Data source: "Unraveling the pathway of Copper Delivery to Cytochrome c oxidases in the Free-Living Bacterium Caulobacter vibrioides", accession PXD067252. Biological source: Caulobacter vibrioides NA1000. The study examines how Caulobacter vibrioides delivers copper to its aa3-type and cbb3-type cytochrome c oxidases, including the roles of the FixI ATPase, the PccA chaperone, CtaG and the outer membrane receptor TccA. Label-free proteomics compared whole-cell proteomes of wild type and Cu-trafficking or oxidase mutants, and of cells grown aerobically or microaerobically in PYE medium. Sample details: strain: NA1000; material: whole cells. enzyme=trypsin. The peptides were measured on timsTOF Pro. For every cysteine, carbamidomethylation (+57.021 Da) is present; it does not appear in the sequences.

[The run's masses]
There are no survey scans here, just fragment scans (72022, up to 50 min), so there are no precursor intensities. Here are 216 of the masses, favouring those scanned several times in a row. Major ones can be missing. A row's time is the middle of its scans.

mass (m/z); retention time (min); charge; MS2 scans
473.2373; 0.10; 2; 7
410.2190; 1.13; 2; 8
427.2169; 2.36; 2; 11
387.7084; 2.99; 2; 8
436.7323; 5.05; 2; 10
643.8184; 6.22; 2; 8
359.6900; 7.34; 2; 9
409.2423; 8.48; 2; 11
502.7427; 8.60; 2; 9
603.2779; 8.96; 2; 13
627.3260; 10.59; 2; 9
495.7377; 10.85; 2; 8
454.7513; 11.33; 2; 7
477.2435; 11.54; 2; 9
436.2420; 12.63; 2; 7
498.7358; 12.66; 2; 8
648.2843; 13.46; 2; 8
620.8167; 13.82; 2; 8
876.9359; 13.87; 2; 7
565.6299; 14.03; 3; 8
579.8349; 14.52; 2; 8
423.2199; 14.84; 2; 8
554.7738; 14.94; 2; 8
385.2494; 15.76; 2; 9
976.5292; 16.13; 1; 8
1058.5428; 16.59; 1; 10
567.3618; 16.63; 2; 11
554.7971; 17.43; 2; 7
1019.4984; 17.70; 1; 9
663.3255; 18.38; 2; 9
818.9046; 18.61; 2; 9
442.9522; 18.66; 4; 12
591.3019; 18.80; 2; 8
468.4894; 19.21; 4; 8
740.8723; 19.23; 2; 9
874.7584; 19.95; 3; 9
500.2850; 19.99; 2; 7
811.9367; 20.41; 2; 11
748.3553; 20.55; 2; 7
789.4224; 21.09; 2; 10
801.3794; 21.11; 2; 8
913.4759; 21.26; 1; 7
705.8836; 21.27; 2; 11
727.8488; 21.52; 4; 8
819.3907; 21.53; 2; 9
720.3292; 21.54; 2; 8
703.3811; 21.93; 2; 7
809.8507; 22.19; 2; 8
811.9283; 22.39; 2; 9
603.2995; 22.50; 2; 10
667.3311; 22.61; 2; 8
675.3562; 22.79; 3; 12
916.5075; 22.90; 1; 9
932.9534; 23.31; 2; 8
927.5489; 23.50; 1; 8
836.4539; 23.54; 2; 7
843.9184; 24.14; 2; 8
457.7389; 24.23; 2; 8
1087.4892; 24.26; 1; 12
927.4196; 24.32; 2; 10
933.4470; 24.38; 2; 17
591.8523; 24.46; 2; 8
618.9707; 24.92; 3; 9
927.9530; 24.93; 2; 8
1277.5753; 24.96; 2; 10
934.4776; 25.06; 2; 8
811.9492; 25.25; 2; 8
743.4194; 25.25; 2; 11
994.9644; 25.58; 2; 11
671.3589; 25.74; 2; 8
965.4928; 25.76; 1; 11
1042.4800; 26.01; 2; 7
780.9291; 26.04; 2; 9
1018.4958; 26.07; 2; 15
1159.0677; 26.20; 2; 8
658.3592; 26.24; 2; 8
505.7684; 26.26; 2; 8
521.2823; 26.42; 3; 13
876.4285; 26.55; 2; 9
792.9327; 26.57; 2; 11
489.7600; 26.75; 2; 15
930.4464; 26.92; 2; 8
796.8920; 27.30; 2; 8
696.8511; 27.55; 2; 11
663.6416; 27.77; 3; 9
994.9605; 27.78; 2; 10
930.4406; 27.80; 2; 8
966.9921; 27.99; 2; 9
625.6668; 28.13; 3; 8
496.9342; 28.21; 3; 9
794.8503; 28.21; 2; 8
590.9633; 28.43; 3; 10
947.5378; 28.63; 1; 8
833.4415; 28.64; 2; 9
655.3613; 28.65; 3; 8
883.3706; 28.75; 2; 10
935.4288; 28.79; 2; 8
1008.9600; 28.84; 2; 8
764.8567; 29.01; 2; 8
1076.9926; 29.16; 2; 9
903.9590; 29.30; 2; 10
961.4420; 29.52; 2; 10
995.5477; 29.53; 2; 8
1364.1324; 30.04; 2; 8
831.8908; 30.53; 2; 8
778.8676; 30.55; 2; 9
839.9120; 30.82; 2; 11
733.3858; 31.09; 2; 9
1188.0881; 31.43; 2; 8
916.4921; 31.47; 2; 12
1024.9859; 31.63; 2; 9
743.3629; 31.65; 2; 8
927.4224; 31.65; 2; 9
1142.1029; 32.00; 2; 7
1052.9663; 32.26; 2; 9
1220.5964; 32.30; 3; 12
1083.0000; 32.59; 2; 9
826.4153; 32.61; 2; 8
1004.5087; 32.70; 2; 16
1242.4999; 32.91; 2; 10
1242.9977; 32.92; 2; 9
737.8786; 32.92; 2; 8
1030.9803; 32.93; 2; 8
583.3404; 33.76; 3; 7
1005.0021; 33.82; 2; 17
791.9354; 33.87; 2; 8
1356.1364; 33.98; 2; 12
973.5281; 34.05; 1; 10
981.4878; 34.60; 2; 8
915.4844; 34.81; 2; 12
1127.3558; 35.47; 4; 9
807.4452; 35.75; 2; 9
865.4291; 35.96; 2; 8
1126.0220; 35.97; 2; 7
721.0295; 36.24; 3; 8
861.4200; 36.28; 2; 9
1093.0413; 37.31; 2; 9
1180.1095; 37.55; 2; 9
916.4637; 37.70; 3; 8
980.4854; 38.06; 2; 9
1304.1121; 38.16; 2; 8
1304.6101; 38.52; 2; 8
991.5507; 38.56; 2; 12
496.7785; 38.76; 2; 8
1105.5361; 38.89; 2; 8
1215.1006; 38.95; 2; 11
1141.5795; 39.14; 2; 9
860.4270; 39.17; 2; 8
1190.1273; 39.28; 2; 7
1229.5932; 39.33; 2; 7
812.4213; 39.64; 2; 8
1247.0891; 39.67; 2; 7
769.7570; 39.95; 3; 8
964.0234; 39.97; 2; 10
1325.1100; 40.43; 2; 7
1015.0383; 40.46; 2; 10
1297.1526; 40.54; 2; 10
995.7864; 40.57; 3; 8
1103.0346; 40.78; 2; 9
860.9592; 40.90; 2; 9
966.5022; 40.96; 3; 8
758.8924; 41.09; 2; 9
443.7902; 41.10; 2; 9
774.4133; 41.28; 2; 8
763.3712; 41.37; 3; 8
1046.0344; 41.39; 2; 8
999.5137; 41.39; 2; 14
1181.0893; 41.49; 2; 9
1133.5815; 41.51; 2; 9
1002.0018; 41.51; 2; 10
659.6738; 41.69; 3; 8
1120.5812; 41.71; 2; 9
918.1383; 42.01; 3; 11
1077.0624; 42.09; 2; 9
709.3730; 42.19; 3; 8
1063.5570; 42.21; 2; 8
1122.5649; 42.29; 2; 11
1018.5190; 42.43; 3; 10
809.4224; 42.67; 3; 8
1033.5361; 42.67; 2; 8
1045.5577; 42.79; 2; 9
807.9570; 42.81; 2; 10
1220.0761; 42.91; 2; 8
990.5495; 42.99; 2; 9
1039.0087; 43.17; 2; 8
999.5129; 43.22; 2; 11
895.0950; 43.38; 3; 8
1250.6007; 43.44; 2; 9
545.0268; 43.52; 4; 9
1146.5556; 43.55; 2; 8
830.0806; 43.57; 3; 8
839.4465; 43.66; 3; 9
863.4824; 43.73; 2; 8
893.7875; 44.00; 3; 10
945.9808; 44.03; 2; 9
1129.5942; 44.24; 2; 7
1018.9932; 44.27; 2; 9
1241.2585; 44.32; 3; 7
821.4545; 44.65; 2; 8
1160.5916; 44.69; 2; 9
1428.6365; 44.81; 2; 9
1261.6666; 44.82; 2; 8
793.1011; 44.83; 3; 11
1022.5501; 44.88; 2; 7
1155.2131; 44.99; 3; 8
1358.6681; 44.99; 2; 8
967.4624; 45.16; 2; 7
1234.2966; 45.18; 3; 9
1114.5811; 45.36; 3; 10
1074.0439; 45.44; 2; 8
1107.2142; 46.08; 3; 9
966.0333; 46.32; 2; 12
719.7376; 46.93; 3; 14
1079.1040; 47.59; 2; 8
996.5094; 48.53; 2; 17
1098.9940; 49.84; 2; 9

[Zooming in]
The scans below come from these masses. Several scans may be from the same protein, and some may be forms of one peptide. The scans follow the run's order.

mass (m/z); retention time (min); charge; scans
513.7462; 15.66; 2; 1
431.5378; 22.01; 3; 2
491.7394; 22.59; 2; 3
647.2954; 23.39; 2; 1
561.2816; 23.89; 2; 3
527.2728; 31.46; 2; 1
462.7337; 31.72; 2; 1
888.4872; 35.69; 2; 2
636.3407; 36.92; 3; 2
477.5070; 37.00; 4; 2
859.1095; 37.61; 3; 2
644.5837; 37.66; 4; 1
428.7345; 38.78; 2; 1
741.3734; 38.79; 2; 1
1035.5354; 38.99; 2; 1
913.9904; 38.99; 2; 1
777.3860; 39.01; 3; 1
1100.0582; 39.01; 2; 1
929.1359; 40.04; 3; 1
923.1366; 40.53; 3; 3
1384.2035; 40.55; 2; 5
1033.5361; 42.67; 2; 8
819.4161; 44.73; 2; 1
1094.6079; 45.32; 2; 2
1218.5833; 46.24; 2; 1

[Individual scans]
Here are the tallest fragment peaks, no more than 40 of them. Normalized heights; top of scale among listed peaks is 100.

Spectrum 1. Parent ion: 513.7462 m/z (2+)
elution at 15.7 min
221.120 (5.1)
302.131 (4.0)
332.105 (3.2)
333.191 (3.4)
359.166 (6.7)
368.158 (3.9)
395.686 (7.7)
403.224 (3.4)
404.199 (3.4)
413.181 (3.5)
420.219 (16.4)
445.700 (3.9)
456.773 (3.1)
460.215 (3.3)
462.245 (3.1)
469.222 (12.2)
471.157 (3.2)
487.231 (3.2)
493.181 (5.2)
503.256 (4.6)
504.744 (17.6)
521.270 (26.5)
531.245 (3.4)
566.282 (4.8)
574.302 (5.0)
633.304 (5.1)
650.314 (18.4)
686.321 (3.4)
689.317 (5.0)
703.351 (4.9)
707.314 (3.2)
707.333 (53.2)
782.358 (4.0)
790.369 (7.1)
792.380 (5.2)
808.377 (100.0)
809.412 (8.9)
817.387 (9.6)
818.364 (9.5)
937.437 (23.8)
What each peak is: y3 = 333.19; y4 = 420.22; y5 = 521.27; y6 = 650.31; y7 = 707.33; y8 = 808.38; y5-H2O = 503.26; y7-H2O = 689.32; y8-H2O = 790.37; y8-H2O^2 = 395.69; y9-H2O = 937.44; y9-H2O^2 = 469.22; b4-H2O = 359.17; prec-H2O^2 = 504.74
Potential peptides:
#1 AFTGETSTGR: very high
Protein: Aldehyde dehydrogenase (CCNA_03695, A0A0H3CCV8)

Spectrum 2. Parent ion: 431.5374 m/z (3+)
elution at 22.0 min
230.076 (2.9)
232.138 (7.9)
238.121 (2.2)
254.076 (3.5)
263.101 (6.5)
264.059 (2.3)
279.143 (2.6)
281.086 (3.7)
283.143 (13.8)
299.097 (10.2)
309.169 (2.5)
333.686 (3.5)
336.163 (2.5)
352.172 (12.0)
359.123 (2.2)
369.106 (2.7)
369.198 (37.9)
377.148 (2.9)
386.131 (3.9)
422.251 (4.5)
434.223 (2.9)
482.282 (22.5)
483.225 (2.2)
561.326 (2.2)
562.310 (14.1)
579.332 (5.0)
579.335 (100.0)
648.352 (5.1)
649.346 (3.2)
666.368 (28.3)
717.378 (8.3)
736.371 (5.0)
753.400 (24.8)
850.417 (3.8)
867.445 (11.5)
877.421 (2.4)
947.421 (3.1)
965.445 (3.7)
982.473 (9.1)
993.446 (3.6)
What each peak is: y2 = 232.14; y3 = 369.20; y4 = 482.28; y5 = 579.34; y6 = 666.37; y6^2 = 333.69; y7 = 753.40; y8 = 867.45; y8^2 = 434.22; y9 = 982.47; y3-NH3 = 352.17; y5-NH3 = 562.31; y6-H2O = 648.35; y6-NH3 = 649.35; y7-NH3 = 736.37; y8-NH3 = 850.42; y9-NH3 = 965.45; y9-NH3^2 = 483.23; a2 = 283.14; int DN = 230.08; int FD = 263.10; int FDN = 377.15
Potential peptides:
#1 YFDNSSPIHGR: very high
Protein: Aldehyde dehydrogenase (CCNA_03695, A0A0H3CCV8)

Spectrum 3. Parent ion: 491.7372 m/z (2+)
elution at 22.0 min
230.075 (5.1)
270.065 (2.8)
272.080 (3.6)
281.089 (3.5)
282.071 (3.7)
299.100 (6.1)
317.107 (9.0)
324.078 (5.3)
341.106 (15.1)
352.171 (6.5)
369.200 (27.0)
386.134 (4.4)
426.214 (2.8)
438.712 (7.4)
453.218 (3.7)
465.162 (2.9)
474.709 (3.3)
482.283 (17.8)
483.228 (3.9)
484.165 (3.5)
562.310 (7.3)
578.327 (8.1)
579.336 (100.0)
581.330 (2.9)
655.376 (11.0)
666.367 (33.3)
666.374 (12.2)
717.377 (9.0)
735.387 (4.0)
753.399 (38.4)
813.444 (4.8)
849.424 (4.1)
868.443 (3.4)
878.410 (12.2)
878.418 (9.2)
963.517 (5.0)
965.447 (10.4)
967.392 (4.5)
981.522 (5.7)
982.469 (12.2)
Compared with scan 2, the neutral mass is about 310.13 Da lighter. Shared peaks include scan 2's y3, y4, y5, y6 and y7.
What each peak is: y3 = 369.20; y4 = 482.28; y5 = 579.34; y6 = 666.37; y7 = 753.40; b2 = 230.08; b3 = 317.11; y3-NH3 = 352.17; y5-NH3 = 562.31; y7-H2O = 735.39; y8-H2O = 849.42; b3-H2O = 299.10; b4-H2O = 386.13; b5-NH3 = 484.17; prec-NH3^2 = 483.23; prec = 982.47
Potential peptides:
#1 DNSSPIHGR: very high
Protein: Aldehyde dehydrogenase (CCNA_03695, A0A0H3CCV8)

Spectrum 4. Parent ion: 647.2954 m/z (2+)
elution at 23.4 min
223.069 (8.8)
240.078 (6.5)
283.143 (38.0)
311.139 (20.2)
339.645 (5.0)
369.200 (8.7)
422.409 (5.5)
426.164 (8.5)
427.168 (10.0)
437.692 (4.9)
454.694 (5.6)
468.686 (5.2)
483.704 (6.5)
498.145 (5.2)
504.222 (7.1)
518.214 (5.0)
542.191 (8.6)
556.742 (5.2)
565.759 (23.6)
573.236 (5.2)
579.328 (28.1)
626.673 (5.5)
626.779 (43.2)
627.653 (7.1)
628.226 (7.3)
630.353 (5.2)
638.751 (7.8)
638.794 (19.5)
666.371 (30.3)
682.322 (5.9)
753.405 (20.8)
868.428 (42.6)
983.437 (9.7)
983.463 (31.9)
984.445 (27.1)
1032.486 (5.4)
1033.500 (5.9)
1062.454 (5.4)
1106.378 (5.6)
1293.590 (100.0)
Compared with scan 2, this peptide measures about 0.99 Da heavier. The peaks in common include that scan's y3, y5, y6 and y7. Shifted by that mass: scan 2's y8 to 868.43, y9 to 983.46.
What each peak is: y3 = 369.20; y5 = 579.33; y6 = 666.37; y7 = 753.41; y8 = 868.43; y9 = 983.46; y10^2 = 565.76; b2 = 311.14; b3 = 426.16; b5 = 628.23; b9 = 1062.45; a2 = 283.14; prec-NH3^2 = 638.79; prec = 1293.59
Potential peptides:
#1 YFDN(deam)SSPIHGR: very high
Protein: Aldehyde dehydrogenase (CCNA_03695, A0A0H3CCV8)

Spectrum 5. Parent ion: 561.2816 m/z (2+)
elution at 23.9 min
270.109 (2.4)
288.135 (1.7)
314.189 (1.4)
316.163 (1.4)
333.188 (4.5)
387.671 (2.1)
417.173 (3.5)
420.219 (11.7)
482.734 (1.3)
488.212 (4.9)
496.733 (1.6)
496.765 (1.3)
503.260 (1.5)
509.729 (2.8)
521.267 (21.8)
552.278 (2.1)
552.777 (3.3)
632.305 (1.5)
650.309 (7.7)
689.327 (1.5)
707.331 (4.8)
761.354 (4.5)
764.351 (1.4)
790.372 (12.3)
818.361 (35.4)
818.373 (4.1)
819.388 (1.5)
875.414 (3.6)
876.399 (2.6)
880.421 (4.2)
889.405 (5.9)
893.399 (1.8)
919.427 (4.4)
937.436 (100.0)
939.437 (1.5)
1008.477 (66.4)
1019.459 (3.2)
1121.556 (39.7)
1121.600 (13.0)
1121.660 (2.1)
Compared with scan 1, this peptide measures about 95.07 Da heavier. Recurring here: that scan's y3, y4, y5, y6 and y7.
What each peak is: y3 = 333.19; y4 = 420.22; y5 = 521.27; y6 = 650.31; y7 = 707.33; y8 = 790.37; y9 = 937.44; y10 = 1008.48; y3-NH3 = 316.16; y5-H2O = 503.26; y6-H2O = 632.31; y7-H2O = 689.33; y9-H2O = 919.43; b3-H2O = 314.19; prec-H2O^2 = 552.28; prec = 1121.56; int T(-h2o)GE = 270.11; int FT(-h2o)G = 288.14; int FT(-h2o)GE = 417.17
Potential peptides:
#1 IAFT(-h2o)GETSTGR: high
Protein: Aldehyde dehydrogenase (CCNA_03695, A0A0H3CCV8)

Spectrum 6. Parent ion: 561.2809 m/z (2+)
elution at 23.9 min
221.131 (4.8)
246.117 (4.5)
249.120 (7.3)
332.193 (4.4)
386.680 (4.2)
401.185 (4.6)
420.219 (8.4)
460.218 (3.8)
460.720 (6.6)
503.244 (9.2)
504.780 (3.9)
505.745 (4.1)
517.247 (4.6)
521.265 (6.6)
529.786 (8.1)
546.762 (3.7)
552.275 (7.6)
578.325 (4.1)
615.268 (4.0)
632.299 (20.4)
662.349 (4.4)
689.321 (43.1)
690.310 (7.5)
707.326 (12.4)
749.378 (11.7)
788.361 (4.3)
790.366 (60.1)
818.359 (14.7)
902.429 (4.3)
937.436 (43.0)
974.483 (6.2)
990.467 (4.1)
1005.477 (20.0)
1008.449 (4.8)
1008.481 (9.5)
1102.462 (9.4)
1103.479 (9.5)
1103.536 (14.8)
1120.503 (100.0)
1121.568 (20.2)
Same precursor as scan 5 and at about the same time. A modification may sit on another residue here, which would move the fragments between the two sites. Shared peaks include scan 5's y4, y5, y8, y9 and y10.
What each peak is: y4 = 420.22; y5 = 521.27; y6 = 632.30; y7 = 689.32; y8 = 790.37; y9 = 937.44; y10 = 1008.48; b3 = 332.19; y6-NH3 = 615.27; y8-H2O^2 = 386.68; y9-H2O^2 = 460.22; y10-H2O = 990.47; prec-H2O^2 = 552.28
Potential peptides:
#1 IAFTGE(-h2o)TSTGR: moderate
#2 IAFT(-h2o)GETSTGR: very low
#3 IAFTGET(-h2o)STGR: very low
The site of the modification is ambiguous.
Protein: Aldehyde dehydrogenase (CCNA_03695, A0A0H3CCV8)

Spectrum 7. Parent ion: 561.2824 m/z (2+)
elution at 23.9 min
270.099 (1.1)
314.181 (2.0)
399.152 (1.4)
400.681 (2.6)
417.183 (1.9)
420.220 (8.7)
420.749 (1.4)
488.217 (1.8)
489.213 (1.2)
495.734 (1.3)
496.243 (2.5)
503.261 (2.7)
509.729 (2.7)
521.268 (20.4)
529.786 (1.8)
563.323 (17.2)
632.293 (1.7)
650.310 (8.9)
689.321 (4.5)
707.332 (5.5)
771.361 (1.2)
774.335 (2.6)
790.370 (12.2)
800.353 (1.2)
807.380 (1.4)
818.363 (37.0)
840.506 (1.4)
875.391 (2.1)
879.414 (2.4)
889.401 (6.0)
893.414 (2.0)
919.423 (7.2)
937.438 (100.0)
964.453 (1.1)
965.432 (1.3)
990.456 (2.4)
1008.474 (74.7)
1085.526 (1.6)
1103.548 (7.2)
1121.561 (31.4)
The same precursor as scan 5 and at about the same time. Shared peaks include that scan's y4, y5, y6, y7, y8, y9 and y10.
What each peak is: y4 = 420.22; y5 = 521.27; y6 = 650.31; y7 = 707.33; y8 = 790.37; y9 = 937.44; y10 = 1008.47; y5-H2O = 503.26; y6-H2O = 632.29; y7-H2O = 689.32; y9-H2O = 919.42; y10-H2O = 990.46; y10-H2O^2 = 495.73; b8-H2O = 771.36; prec = 1121.56
Potential peptides:
#1 IAFT(-h2o)GETSTGR: high
Protein: Aldehyde dehydrogenase (CCNA_03695, A0A0H3CCV8)

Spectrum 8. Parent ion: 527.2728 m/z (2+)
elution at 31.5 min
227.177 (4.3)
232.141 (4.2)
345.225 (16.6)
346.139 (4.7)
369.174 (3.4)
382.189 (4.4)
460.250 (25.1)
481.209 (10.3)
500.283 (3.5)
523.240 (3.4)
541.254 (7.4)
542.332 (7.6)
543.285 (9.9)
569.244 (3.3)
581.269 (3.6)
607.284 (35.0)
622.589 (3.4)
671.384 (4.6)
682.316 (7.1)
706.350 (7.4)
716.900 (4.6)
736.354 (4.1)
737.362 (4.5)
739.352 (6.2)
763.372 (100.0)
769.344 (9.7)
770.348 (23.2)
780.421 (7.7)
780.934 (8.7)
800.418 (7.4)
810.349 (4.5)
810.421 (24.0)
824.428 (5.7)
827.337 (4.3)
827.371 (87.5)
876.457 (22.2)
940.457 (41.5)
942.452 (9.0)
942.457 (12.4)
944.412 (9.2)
What each peak is: y2 = 232.14; y3 = 345.23; y4 = 460.25; y5 = 607.28; y6 = 770.35; y7 = 827.37; y8 = 940.46; b2 = 227.18; y5-CH4SO = 543.29; y6-CH4SO = 706.35; y7-CH4SO = 763.37; y7-NH3 = 810.35; y8-CH4SO = 876.46; int LGYM(ox) = 481.21
Potential peptides:
#1 ILGYM(ox)DIGR: very high
Protein: Aldehyde dehydrogenase (CCNA_03695, A0A0H3CCV8)

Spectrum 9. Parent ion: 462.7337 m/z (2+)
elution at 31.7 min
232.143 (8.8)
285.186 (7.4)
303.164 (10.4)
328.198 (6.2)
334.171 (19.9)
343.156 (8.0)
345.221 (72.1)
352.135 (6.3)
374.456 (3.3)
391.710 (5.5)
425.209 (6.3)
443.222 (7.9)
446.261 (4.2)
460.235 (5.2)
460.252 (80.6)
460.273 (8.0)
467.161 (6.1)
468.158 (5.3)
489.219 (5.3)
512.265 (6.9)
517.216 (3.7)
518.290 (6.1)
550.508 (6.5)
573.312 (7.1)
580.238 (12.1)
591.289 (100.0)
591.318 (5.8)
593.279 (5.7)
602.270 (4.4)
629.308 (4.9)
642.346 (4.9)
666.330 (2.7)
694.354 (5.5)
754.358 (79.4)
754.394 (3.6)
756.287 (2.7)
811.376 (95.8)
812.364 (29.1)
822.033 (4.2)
Compared with scan 8, this peptide measures about 129.08 Da lighter. Shared peaks include that scan's y2, y3 and y4. Moved by the same mass: scan 8's y8 to 811.38 (y7 here).
What each peak is: y2 = 232.14; y3 = 345.22; y4 = 460.25; y5 = 591.29; y6 = 754.36; y7 = 811.38; b3 = 334.17; b5 = 580.24; y3-NH3 = 328.20; y4-NH3 = 443.22; int GYMD = 467.16
Potential peptides:
#1 LGYMDIGR: very high
Protein: Aldehyde dehydrogenase (CCNA_03695, A0A0H3CCV8)

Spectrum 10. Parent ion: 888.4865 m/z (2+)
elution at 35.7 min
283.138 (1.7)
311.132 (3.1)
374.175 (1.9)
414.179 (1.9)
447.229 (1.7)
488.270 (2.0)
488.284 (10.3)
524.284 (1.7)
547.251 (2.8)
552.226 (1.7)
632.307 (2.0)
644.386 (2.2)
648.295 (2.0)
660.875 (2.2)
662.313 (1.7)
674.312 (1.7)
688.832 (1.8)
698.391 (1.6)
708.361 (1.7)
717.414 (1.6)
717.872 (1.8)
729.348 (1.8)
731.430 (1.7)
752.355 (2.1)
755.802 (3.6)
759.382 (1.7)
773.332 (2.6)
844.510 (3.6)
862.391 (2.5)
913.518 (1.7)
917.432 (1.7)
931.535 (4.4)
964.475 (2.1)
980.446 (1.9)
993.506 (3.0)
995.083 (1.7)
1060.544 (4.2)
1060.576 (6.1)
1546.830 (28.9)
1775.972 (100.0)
What each peak is: y4 = 488.28; y5 = 644.39; y6 = 731.43; y7 = 844.51; y8 = 931.54; y9 = 1060.58; y11^2 = 660.88; y13 = 1546.83; y8-H2O = 913.52; b6-H2O = 698.39; prec = 1775.97
Potential peptides:
#1 TKPEFIESLSRPPFK: very high
Protein: Aldehyde dehydrogenase (CCNA_03695, A0A0H3CCV8)

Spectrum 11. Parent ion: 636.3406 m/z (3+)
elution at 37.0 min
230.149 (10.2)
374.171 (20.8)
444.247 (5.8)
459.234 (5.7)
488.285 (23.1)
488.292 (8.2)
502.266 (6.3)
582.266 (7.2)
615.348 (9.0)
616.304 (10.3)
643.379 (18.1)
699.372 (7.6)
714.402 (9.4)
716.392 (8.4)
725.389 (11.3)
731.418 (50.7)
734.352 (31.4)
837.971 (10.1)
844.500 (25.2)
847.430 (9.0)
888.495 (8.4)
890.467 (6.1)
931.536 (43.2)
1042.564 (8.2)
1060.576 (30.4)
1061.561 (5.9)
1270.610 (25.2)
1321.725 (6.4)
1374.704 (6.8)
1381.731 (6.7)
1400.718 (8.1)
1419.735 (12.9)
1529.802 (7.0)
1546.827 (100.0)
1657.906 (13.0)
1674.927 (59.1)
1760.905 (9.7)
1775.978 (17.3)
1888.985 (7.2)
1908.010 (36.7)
Against scan 10, this peptide measures about 131.04 Da heavier. The peaks in common include that scan's y4, y6, y7, y8, y9 and y13.
What each peak is: y4 = 488.29; y6 = 731.42; y7 = 844.50; y8 = 931.54; y9 = 1060.58; y12^2 = 725.39; y13 = 1546.83; y14 = 1674.93; y14^2 = 837.97; y15 = 1775.98; y15^2 = 888.50; b6 = 734.35; b7 = 847.43; b12 = 1419.74; b15 = 1760.91; y6-NH3 = 714.40; y9-H2O = 1042.56; y12-H2O^2 = 716.39; y13-NH3 = 1529.80; y14-NH3 = 1657.91; int TK = 230.15; int PEF = 374.17; int KPEF = 502.27
Potential peptides:
#1 MTKPEFIESLSRPPFK: very high
Protein: Aldehyde dehydrogenase (CCNA_03695, A0A0H3CCV8)

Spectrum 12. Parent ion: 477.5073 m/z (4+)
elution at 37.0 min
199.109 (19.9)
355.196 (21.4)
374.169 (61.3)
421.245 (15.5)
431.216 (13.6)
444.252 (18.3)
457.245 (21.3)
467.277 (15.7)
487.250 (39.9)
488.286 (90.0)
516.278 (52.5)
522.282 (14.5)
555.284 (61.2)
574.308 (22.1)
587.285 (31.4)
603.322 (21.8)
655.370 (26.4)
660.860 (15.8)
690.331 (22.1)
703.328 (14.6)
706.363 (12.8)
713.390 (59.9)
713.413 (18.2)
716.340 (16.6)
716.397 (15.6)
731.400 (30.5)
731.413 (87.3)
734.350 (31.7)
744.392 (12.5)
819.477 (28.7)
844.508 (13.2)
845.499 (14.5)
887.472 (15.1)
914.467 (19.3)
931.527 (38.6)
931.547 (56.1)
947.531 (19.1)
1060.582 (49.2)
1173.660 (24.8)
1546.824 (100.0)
Same neutral mass as scan 11, in a different charge state and at about the same time. The peaks in common include that scan's b6, y4, y6, y7, y8, y9 and y13.
What each peak is: y4 = 488.29; y6 = 731.41; y7 = 844.51; y8 = 931.53; y9 = 1060.58; y10 = 1173.66; y11^2 = 660.86; y13 = 1546.82; y13^3 = 516.28; b5 = 587.29; b6 = 734.35; y6-H2O = 713.41; y9-NH3^2 = 522.28; y12-H2O^2 = 716.40; b6-H2O = 716.34; a6 = 706.36; int KPE = 355.20; int PEF = 374.17; int SLSR = 444.25; int PEFI = 487.25; int PEFIES = 703.33
Potential peptides:
#1 MTKPEFIESLSRPPFK: very high
Protein: Aldehyde dehydrogenase (CCNA_03695, A0A0H3CCV8)

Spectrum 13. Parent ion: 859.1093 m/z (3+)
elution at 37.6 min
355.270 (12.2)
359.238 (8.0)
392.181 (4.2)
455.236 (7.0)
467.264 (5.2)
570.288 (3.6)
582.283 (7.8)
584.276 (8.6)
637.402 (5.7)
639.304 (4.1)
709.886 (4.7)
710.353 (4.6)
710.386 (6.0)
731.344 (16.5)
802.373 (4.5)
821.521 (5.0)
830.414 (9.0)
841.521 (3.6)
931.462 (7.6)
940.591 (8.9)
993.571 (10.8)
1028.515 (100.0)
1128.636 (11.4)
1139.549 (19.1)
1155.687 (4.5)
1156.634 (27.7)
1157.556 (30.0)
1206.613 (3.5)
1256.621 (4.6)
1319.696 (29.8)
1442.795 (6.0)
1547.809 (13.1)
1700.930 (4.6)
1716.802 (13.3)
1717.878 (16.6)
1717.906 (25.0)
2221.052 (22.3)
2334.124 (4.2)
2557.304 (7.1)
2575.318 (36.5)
What each peak is: y4 = 455.24; y5 = 584.28; y6 = 731.34; y7 = 830.41; y8 = 931.46; y9 = 1028.52; y10 = 1157.56; y11 = 1256.62; y12^2 = 710.35; y20 = 2221.05; y21 = 2334.12; b3 = 355.27; b6 = 637.40; b8 = 821.52; b10 = 993.57; b11 = 1156.63; b12 = 1319.70; b13^2 = 709.89; b14 = 1547.81; y10-H2O = 1139.55; a11 = 1128.64; prec = 2575.32; int YVE = 392.18; int PGQLA = 467.26; int PGQLAD = 582.28; b13^2 M+1 = 710.39
Potential peptides:
#1 KILPGQLADGYYVEPTVFEGHNK: very high
Protein: Aldehyde dehydrogenase (CCNA_03695, A0A0H3CCV8)
Looks chimeric with: IYEGTSQVQQLIIAR (2+, m/z 859.97): y3 = 359.24; y7 = 841.52; y8 = 940.59; y10 = 1155.69; y13 = 1442.80

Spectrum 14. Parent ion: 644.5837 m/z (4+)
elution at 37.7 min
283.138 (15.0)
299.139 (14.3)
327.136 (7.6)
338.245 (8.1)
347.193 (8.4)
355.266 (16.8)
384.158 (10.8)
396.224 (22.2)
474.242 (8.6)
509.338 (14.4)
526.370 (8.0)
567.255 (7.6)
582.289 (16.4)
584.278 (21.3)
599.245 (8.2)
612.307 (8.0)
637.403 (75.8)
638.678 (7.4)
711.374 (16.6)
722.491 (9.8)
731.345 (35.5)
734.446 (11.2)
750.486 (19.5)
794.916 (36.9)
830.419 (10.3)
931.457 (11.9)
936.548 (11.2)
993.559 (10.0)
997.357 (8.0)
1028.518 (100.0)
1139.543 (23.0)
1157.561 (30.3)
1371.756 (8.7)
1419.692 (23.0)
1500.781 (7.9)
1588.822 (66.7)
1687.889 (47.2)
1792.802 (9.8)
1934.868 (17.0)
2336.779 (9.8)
Same neutral mass as scan 13, at another charge and at about the same time. The peaks in common include that scan's b6, b10, y5, y6, y7, y8, y9 and y10.
What each peak is: y5 = 584.28; y6 = 731.35; y7 = 830.42; y8 = 931.46; y9 = 1028.52; y10 = 1157.56; y12 = 1419.69; b3 = 355.27; b5 = 509.34; b6 = 637.40; b7 = 750.49; b9 = 936.55; b10 = 993.56; y5-NH3 = 567.26; y10-H2O = 1139.54; b3-NH3 = 338.25; a7 = 722.49; int PGQ = 283.14; int YY-CO = 299.14; int YY = 327.14; int GYY = 384.16; int LPGQ = 396.22; int PGQLAD = 582.29
Potential peptides:
#1 KILPGQLADGYYVEPTVFEGHNK: very high
Protein: Aldehyde dehydrogenase (CCNA_03695, A0A0H3CCV8)
Looks chimeric with: EIVSELDRYIVGHAEAK (3+, m/z 643.67): y3 = 347.19; y6 = 612.31; y7 = 711.37; y13 = 1500.78

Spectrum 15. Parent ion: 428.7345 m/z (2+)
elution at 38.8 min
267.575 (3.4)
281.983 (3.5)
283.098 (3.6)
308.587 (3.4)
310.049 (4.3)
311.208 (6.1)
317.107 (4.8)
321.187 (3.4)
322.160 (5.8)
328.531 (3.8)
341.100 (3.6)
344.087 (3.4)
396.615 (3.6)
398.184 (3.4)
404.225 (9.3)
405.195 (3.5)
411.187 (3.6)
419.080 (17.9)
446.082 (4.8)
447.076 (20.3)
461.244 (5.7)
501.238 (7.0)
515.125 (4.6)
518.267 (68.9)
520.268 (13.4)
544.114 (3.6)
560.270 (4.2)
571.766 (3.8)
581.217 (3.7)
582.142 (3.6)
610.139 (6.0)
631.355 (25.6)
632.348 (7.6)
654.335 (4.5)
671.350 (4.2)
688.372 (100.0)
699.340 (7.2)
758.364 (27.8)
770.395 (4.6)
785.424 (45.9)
What each peak is: y3 = 404.23; y4 = 461.24; y5 = 518.27; y6 = 631.36; y7 = 688.37; y8 = 785.42; y5-NH3 = 501.24; y7-NH3 = 671.35; b4-H2O = 321.19
Potential peptides:
#1 APGIGGTQR: very high
Protein: enoyl-CoA hydratase (CCNA_00006, A0A0H3C490)

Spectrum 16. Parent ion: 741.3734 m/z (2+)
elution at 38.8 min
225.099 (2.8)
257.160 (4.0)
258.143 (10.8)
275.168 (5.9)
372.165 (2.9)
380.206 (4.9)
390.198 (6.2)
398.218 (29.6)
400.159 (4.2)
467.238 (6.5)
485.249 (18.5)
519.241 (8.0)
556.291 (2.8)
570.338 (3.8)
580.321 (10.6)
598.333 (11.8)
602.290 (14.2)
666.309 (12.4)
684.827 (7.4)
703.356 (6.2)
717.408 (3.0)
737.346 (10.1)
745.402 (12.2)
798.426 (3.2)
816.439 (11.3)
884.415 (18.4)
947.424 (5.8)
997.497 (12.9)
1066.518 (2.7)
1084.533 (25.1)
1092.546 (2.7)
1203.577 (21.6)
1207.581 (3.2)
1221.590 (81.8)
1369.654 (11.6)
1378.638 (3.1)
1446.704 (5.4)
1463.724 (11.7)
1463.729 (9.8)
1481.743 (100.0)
What each peak is: y2 = 275.17; y3 = 390.20; y4 = 519.24; y5 = 666.31; y6 = 737.35; y7 = 884.42; y8 = 997.50; y9 = 1084.53; y10 = 1221.59; y11^2 = 684.83; b3 = 398.22; b4 = 485.25; b5 = 598.33; b6 = 745.40; b7 = 816.44; b9 = 1092.55; b10 = 1207.58; y2-H2O = 257.16; y2-NH3 = 258.14; y9-H2O = 1066.52; y10-H2O = 1203.58; y10-H2O^2 = 602.29; b3-H2O = 380.21; b4-H2O = 467.24; b5-H2O = 580.32; b7-H2O = 798.43; a5 = 570.34; a6 = 717.41; prec = 1481.74; int HS = 225.10; int FHS = 372.17
Potential peptides:
#1 LFHSLFAFEDQK: very high
Protein: enoyl-CoA hydratase (CCNA_00006, A0A0H3C490)

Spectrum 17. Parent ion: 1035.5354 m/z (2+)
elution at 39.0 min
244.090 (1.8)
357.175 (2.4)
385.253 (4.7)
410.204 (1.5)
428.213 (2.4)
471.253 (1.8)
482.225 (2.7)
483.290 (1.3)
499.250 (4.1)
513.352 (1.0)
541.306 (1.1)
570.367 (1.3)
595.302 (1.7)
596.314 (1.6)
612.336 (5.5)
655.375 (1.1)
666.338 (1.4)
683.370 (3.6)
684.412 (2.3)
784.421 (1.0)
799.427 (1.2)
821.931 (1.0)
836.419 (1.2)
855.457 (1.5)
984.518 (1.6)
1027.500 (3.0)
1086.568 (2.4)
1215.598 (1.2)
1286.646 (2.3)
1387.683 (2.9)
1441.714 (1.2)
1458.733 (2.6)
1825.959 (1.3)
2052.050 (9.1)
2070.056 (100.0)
What each peak is: y3 = 385.25; y4 = 513.35; y5 = 570.37; y6 = 684.41; y7 = 799.43; y9 = 1086.57; y10 = 1215.60; y11 = 1286.65; y12 = 1387.68; y13 = 1458.73; y15^2 = 821.93; b2 = 244.09; b3 = 357.18; b4 = 428.21; b5 = 499.25; b6 = 612.34; b7 = 683.37; b8 = 784.42; b9 = 855.46; b10 = 984.52; y13-NH3 = 1441.71; b4-H2O = 410.20; b5-NH3 = 482.23; b6-NH3 = 595.30; b7-NH3 = 666.34; a5 = 471.25; a7 = 655.38; prec = 2070.06
Potential peptides:
#1 ENLAALATAETWDNGKPIR: very high
Protein: Aldehyde dehydrogenase (CCNA_03695, A0A0H3CCV8)

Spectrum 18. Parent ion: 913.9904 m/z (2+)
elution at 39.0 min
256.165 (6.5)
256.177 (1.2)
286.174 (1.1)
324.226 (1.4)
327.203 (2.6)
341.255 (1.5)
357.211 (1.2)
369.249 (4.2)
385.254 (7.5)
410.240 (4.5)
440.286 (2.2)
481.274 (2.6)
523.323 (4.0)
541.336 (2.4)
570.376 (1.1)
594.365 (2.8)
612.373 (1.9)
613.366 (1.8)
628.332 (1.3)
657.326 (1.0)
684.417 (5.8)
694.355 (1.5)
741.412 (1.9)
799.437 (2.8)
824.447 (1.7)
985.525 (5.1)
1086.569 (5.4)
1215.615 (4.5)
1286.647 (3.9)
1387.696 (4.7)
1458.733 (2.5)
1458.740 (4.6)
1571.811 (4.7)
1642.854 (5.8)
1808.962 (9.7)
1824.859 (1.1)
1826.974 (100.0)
Compared with scan 17, this peptide measures about 243.09 Da lighter. The peaks in common include scan 17's y5, y6, y7, y9, y10, y11, y12 and y13. Shifted by that mass: that scan's b5 to 256.17 (b3 here), b6 to 369.25 (b4 here), b7 to 440.29 (b5 here), b8 to 541.34 (b6 here), b9 to 612.37 (b7 here).
What each peak is: y3 = 385.25; y5 = 570.38; y6 = 684.42; y7 = 799.44; y8 = 985.53; y9 = 1086.57; y10 = 1215.62; y11 = 1286.65; y12 = 1387.70; y12^2 = 694.36; y13 = 1458.73; y14 = 1571.81; y15 = 1642.85; b3 = 256.17; b4 = 369.25; b5 = 440.29; b6 = 541.34; b7 = 612.37; b8 = 741.41; b6-H2O = 523.32; b7-H2O = 594.37; b9-H2O = 824.45; a4 = 341.26; prec = 1826.97; int LAT = 286.17; int AALA = 327.20; int ALAT = 357.21
Potential peptides:
#1 LAALATAETWDNGKPIR: very high
Protein: Aldehyde dehydrogenase (CCNA_03695, A0A0H3CCV8)

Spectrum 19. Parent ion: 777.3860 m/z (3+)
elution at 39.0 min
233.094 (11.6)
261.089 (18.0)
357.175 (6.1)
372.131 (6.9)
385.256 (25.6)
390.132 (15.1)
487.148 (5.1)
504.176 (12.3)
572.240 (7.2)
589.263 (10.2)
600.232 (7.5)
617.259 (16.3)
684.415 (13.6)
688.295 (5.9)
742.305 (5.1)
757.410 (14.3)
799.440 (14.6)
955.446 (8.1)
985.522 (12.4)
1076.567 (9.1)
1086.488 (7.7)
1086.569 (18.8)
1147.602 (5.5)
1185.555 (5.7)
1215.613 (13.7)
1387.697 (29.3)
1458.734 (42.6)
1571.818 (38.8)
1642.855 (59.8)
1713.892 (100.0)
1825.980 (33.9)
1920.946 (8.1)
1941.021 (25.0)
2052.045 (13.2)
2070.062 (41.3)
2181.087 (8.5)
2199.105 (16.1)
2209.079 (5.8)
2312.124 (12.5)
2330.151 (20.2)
Against scan 17, this peptide measures about 260.08 Da heavier. Recurring here: scan 17's y3, y6, y7, y9, y10, y12 and y13. Shifted by that mass: that scan's b2 to 504.18 (b4 here), b3 to 617.26 (b5 here), b4 to 688.30 (b6 here).
What each peak is: y3 = 385.26; y6 = 684.42; y7 = 799.44; y8 = 985.52; y9 = 1086.57; y10 = 1215.61; y12 = 1387.70; y13 = 1458.73; y14 = 1571.82; y15 = 1642.86; y16 = 1713.89; y18 = 1941.02; y19 = 2070.06; y20 = 2199.11; b2 = 261.09; b3 = 390.13; b4 = 504.18; b5 = 617.26; b6 = 688.30; y19-H2O = 2052.05; y20-H2O = 2181.09; b4-NH3 = 487.15; b5-NH3 = 600.23; b7-NH3 = 742.31; a2 = 233.09; a5 = 589.26; prec = 2330.15; int ENL = 357.18
Potential peptides:
#1 MEENLAALATAETWDNGKPIR: very high
Protein: Aldehyde dehydrogenase (CCNA_03695, A0A0H3CCV8)

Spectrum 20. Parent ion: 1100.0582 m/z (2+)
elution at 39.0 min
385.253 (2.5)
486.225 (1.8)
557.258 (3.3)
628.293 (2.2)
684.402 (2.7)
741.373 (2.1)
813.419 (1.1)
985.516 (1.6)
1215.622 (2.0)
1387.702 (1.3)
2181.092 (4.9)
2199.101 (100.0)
Against scan 17, the neutral mass is about 129.05 Da heavier. Recurring here: scan 17's y3, y6, y10 and y12. Shifted by that mass: scan 17's b3 to 486.23 (b4 here), b4 to 557.26 (b5 here), b5 to 628.29 (b6 here), b6 to 741.37 (b7 here).
What each peak is: y3 = 385.25; y6 = 684.40; y8 = 985.52; y10 = 1215.62; y12 = 1387.70; b4 = 486.23; b5 = 557.26; b6 = 628.29; b7 = 741.37; y15-NH3^2 = 813.42; prec = 2199.10
Potential peptides:
#1 EENLAALATAETWDNGKPIR: high
Protein: Aldehyde dehydrogenase (CCNA_03695, A0A0H3CCV8)

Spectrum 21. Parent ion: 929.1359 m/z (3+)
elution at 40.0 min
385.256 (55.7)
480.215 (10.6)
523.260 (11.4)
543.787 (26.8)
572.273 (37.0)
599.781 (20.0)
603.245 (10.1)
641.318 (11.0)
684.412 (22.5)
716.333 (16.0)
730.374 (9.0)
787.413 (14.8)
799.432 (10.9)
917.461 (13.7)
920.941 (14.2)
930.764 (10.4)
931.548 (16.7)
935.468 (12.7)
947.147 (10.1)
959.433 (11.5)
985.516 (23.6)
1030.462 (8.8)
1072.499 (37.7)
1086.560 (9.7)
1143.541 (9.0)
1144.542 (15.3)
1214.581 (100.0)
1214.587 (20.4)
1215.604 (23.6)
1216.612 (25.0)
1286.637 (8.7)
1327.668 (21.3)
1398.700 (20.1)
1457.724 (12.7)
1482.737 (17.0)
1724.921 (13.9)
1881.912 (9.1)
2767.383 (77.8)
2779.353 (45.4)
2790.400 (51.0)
Relative to scan 19, this peptide measures about 455.25 Da heavier. The peaks in common include scan 19's y3, y6, y7, y8, y9 and y10. Moved by the same mass: that scan's b2 to 716.33 (b6 here), b4 to 959.43 (b8 here), b5 to 1072.50 (b9 here), b6 to 1143.54 (b10 here).
What each peak is: y3 = 385.26; y6 = 684.41; y7 = 799.43; y8 = 985.52; y9 = 1086.56; y9^2 = 543.79; y10 = 1215.60; y11 = 1286.64; b6 = 716.33; b8 = 959.43; b8^2 = 480.22; b9 = 1072.50; b10 = 1143.54; b10^2 = 572.27; b11 = 1214.58; b12 = 1327.67; b13 = 1398.70; b14-NH3 = 1482.74; y10 M+1 = 1216.61
Potential peptides:
#1 IADRMEENLAALATAETWDNGKPIR: very high
Protein: Aldehyde dehydrogenase (CCNA_03695, A0A0H3CCV8)

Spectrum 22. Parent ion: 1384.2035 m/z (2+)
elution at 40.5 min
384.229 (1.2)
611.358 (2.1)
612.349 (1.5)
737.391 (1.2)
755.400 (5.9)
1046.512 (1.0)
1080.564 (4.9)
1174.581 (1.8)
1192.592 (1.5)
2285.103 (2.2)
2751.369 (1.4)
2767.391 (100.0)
What each peak is: y9 = 1046.51; y11 = 1174.58; y22 = 2285.10; y23^2 = 1192.59; b4 = 384.23; b6 = 611.36; b8 = 755.40; b11 = 1080.56; b8-H2O = 737.39; prec = 2767.39
Potential peptides:
#1 VNAVVQGSPLDPATMIGAQASEEQLNK: high
Protein: Aldehyde dehydrogenase (CCNA_03695, A0A0H3CCV8)

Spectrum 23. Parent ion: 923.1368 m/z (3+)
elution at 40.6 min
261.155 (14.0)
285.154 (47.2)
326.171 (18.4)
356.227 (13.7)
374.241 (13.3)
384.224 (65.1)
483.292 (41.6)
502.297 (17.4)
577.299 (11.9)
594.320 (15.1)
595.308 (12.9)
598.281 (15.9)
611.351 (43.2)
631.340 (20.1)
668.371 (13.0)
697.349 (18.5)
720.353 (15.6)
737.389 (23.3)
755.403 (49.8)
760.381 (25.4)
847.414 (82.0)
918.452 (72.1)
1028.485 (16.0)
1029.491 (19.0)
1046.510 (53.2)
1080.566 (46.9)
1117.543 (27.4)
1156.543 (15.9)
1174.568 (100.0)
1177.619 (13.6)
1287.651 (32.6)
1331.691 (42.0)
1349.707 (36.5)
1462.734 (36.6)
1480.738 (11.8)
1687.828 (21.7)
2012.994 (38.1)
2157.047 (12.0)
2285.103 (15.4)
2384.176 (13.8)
The same neutral mass as scan 22, in a different charge state and at about the same time. Recurring here: scan 22's b4, b6, b8, b11, y9, y11 and y22.
What each peak is: y2 = 261.16; y3 = 374.24; y4 = 502.30; y5 = 631.34; y6 = 760.38; y7 = 847.41; y8 = 918.45; y9 = 1046.51; y10 = 1117.54; y11 = 1174.57; y12 = 1287.65; y16 = 1687.83; y19 = 2012.99; y21 = 2157.05; y22 = 2285.10; y23 = 2384.18; b3 = 285.15; b4 = 384.22; b5 = 483.29; b6 = 611.35; b7 = 668.37; b8 = 755.40; b11 = 1080.57; b12 = 1177.62; b14 = 1349.71; b15 = 1480.74; y3-H2O = 356.23; y9-NH3 = 1029.49; b6-NH3 = 594.32; b8-H2O = 737.39; b14-H2O = 1331.69; b15-H2O = 1462.73; int PLD = 326.17; int PLDPAT = 595.31
Potential peptides:
#1 VNAVVQGSPLDPATMIGAQASEEQLNK: very high
Protein: Aldehyde dehydrogenase (CCNA_03695, A0A0H3CCV8)

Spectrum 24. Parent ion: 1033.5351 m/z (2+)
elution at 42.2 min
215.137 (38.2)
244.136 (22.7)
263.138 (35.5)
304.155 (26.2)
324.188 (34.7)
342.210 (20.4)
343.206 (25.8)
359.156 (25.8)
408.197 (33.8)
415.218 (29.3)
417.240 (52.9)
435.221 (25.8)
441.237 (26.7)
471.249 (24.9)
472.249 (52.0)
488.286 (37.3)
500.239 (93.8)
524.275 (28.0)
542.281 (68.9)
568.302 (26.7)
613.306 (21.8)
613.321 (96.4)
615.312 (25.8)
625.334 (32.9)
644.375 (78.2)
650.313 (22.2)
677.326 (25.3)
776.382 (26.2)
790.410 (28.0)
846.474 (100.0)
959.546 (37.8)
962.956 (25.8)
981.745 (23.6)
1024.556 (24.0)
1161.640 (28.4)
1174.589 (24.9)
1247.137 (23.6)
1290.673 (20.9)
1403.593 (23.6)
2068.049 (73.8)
What each peak is: y3 = 417.24; y4 = 488.29; y6 = 644.38; y8 = 846.47; y9 = 959.55; y11 = 1161.64; y12 = 1290.67; b4 = 471.25; b5 = 542.28; b6 = 613.32; b7 = 776.38; b3-H2O = 324.19; b5-H2O = 524.28; a2 = 215.14
Potential peptides:
#1 ELVEAAYETTLTTGVALER: very high
Protein: enoyl-CoA hydratase (CCNA_00006, A0A0H3C490)

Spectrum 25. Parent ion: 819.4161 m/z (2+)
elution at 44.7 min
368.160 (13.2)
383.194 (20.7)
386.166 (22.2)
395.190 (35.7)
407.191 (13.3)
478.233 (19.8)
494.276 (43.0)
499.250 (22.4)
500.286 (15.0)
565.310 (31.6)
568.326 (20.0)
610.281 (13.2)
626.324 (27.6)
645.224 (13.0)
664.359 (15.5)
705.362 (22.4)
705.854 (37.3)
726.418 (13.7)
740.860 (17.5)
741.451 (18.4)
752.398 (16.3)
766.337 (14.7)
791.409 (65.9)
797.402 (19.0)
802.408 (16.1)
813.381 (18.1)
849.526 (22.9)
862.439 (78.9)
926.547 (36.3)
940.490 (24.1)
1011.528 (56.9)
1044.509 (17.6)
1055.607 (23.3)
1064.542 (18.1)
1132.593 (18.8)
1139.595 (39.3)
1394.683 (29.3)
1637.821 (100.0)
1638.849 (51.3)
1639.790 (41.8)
What each peak is: y4 = 494.28; y5 = 565.31; y8 = 940.49; y9 = 1011.53; y10 = 1139.60; b5 = 386.17; b6 = 499.25; b9 = 813.38; b5-H2O = 368.16; b7-NH3 = 610.28
Potential peptides:
#1 GEAGALQADLFATFAR: high
Protein: Amylosucrase SucB (CCNA_01193, A0A0H3C6Q6)

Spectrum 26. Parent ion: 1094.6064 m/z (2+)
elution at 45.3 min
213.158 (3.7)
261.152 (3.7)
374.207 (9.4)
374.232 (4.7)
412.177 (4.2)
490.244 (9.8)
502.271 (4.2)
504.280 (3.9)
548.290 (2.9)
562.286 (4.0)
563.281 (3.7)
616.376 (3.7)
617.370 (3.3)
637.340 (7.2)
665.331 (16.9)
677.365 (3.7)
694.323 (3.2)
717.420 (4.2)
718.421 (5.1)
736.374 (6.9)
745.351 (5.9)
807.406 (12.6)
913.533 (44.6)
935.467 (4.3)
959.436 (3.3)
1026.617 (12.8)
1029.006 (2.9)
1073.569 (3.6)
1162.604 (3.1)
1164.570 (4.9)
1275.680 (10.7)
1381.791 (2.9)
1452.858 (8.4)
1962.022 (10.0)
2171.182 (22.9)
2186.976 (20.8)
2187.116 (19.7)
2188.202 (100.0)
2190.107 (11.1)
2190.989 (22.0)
What each peak is: y3 = 261.15; y6 = 616.38; y7 = 717.42; y9 = 913.53; y10 = 1026.62; y13 = 1381.79; y14 = 1452.86; y18 = 1962.02; b3 = 374.21; b4 = 502.27; b5 = 665.33; b6 = 736.37; b7 = 807.41; b8 = 935.47; b10 = 1162.60; b11 = 1275.68; y14-NH3^2 = 718.42; a5 = 637.34; prec = 2188.20
Potential peptides:
#1 LIM(ox)QYAAQNLIPVTLELGGK: very high
Protein: Aldehyde dehydrogenase (CCNA_03695, A0A0H3CCV8)

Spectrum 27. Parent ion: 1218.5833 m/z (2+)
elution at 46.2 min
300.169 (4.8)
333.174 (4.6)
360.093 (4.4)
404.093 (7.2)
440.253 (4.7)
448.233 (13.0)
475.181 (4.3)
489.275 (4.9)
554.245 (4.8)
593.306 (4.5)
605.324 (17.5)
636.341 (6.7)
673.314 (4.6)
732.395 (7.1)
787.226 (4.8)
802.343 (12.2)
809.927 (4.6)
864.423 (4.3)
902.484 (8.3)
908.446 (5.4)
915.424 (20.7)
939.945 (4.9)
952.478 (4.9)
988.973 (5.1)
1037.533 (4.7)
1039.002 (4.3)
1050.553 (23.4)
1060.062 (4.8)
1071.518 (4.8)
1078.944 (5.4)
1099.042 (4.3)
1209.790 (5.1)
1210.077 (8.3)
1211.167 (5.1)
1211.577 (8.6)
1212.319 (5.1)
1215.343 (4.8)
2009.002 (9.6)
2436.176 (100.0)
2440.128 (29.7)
What each peak is: y3 = 448.23; y9 = 902.48; y20^2 = 1039.00; b6 = 673.31; b7 = 802.34; b8 = 915.42; prec-NH3^2 = 1210.08; prec = 2436.18
Potential peptides:
#1 TEEEALEIANDTAFGLGAGVWSR: high
Protein: Aldehyde dehydrogenase (CCNA_03695, A0A0H3CCV8)

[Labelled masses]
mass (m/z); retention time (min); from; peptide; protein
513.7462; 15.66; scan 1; AFTGETSTGR; Aldehyde dehydrogenase (A0A0H3CCV8)
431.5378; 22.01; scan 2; YFDNSSPIHGR; Aldehyde dehydrogenase (A0A0H3CCV8)
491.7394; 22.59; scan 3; DNSSPIHGR; Aldehyde dehydrogenase (A0A0H3CCV8)
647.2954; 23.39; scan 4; YFDN(deam)SSPIHGR; Aldehyde dehydrogenase (A0A0H3CCV8)
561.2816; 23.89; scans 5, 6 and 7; IAFT(-h2o)GETSTGR; Aldehyde dehydrogenase (A0A0H3CCV8)
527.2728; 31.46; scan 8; ILGYM(ox)DIGR; Aldehyde dehydrogenase (A0A0H3CCV8)
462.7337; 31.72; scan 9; LGYMDIGR; Aldehyde dehydrogenase (A0A0H3CCV8)
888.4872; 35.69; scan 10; TKPEFIESLSRPPFK; Aldehyde dehydrogenase (A0A0H3CCV8)
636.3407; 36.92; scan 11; MTKPEFIESLSRPPFK; Aldehyde dehydrogenase (A0A0H3CCV8)
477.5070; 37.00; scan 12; MTKPEFIESLSRPPFK; Aldehyde dehydrogenase (A0A0H3CCV8)
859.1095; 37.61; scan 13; KILPGQLADGYYVEPTVFEGHNK; Aldehyde dehydrogenase (A0A0H3CCV8)
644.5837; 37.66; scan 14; KILPGQLADGYYVEPTVFEGHNK; Aldehyde dehydrogenase (A0A0H3CCV8)
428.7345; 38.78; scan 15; APGIGGTQR; enoyl-CoA hydratase (A0A0H3C490)
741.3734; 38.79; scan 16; LFHSLFAFEDQK; enoyl-CoA hydratase (A0A0H3C490)
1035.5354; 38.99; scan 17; ENLAALATAETWDNGKPIR; Aldehyde dehydrogenase (A0A0H3CCV8)
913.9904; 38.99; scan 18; LAALATAETWDNGKPIR; Aldehyde dehydrogenase (A0A0H3CCV8)
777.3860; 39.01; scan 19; MEENLAALATAETWDNGKPIR; Aldehyde dehydrogenase (A0A0H3CCV8)
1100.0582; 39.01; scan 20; EENLAALATAETWDNGKPIR; Aldehyde dehydrogenase (A0A0H3CCV8)
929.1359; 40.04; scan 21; IADRMEENLAALATAETWDNGKPIR; Aldehyde dehydrogenase (A0A0H3CCV8)
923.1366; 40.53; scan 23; VNAVVQGSPLDPATMIGAQASEEQLNK; Aldehyde dehydrogenase (A0A0H3CCV8)
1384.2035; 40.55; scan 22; VNAVVQGSPLDPATMIGAQASEEQLNK; Aldehyde dehydrogenase (A0A0H3CCV8)
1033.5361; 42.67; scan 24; ELVEAAYETTLTTGVALER; enoyl-CoA hydratase (A0A0H3C490)
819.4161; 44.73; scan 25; GEAGALQADLFATFAR; Amylosucrase SucB (A0A0H3C6Q6)
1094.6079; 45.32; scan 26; LIM(ox)QYAAQNLIPVTLELGGK; Aldehyde dehydrogenase (A0A0H3CCV8)
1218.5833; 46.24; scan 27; TEEEALEIANDTAFGLGAGVWSR; Aldehyde dehydrogenase (A0A0H3CCV8)

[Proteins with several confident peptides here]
- Scans 1, 2, 3, 4, 5, 6, 7, 8, 9, 10, 11, 12, 13, 14, 17, 18, 19, 20, 21, 22, 23, 26 and 27: 17 peptides of Aldehyde dehydrogenase (CCNA_03695, A0A0H3CCV8). These scans cover residues 1-16, 35-45, 87-111, 236-266, 325-360, 373-395 and 415-437 of its 506 residues.
- Scans 15, 16 and 24: 3 peptides of enoyl-CoA hydratase (CCNA_00006, A0A0H3C490). These scans cover residues 142-150, 214-232 and 234-245 of its 262 residues.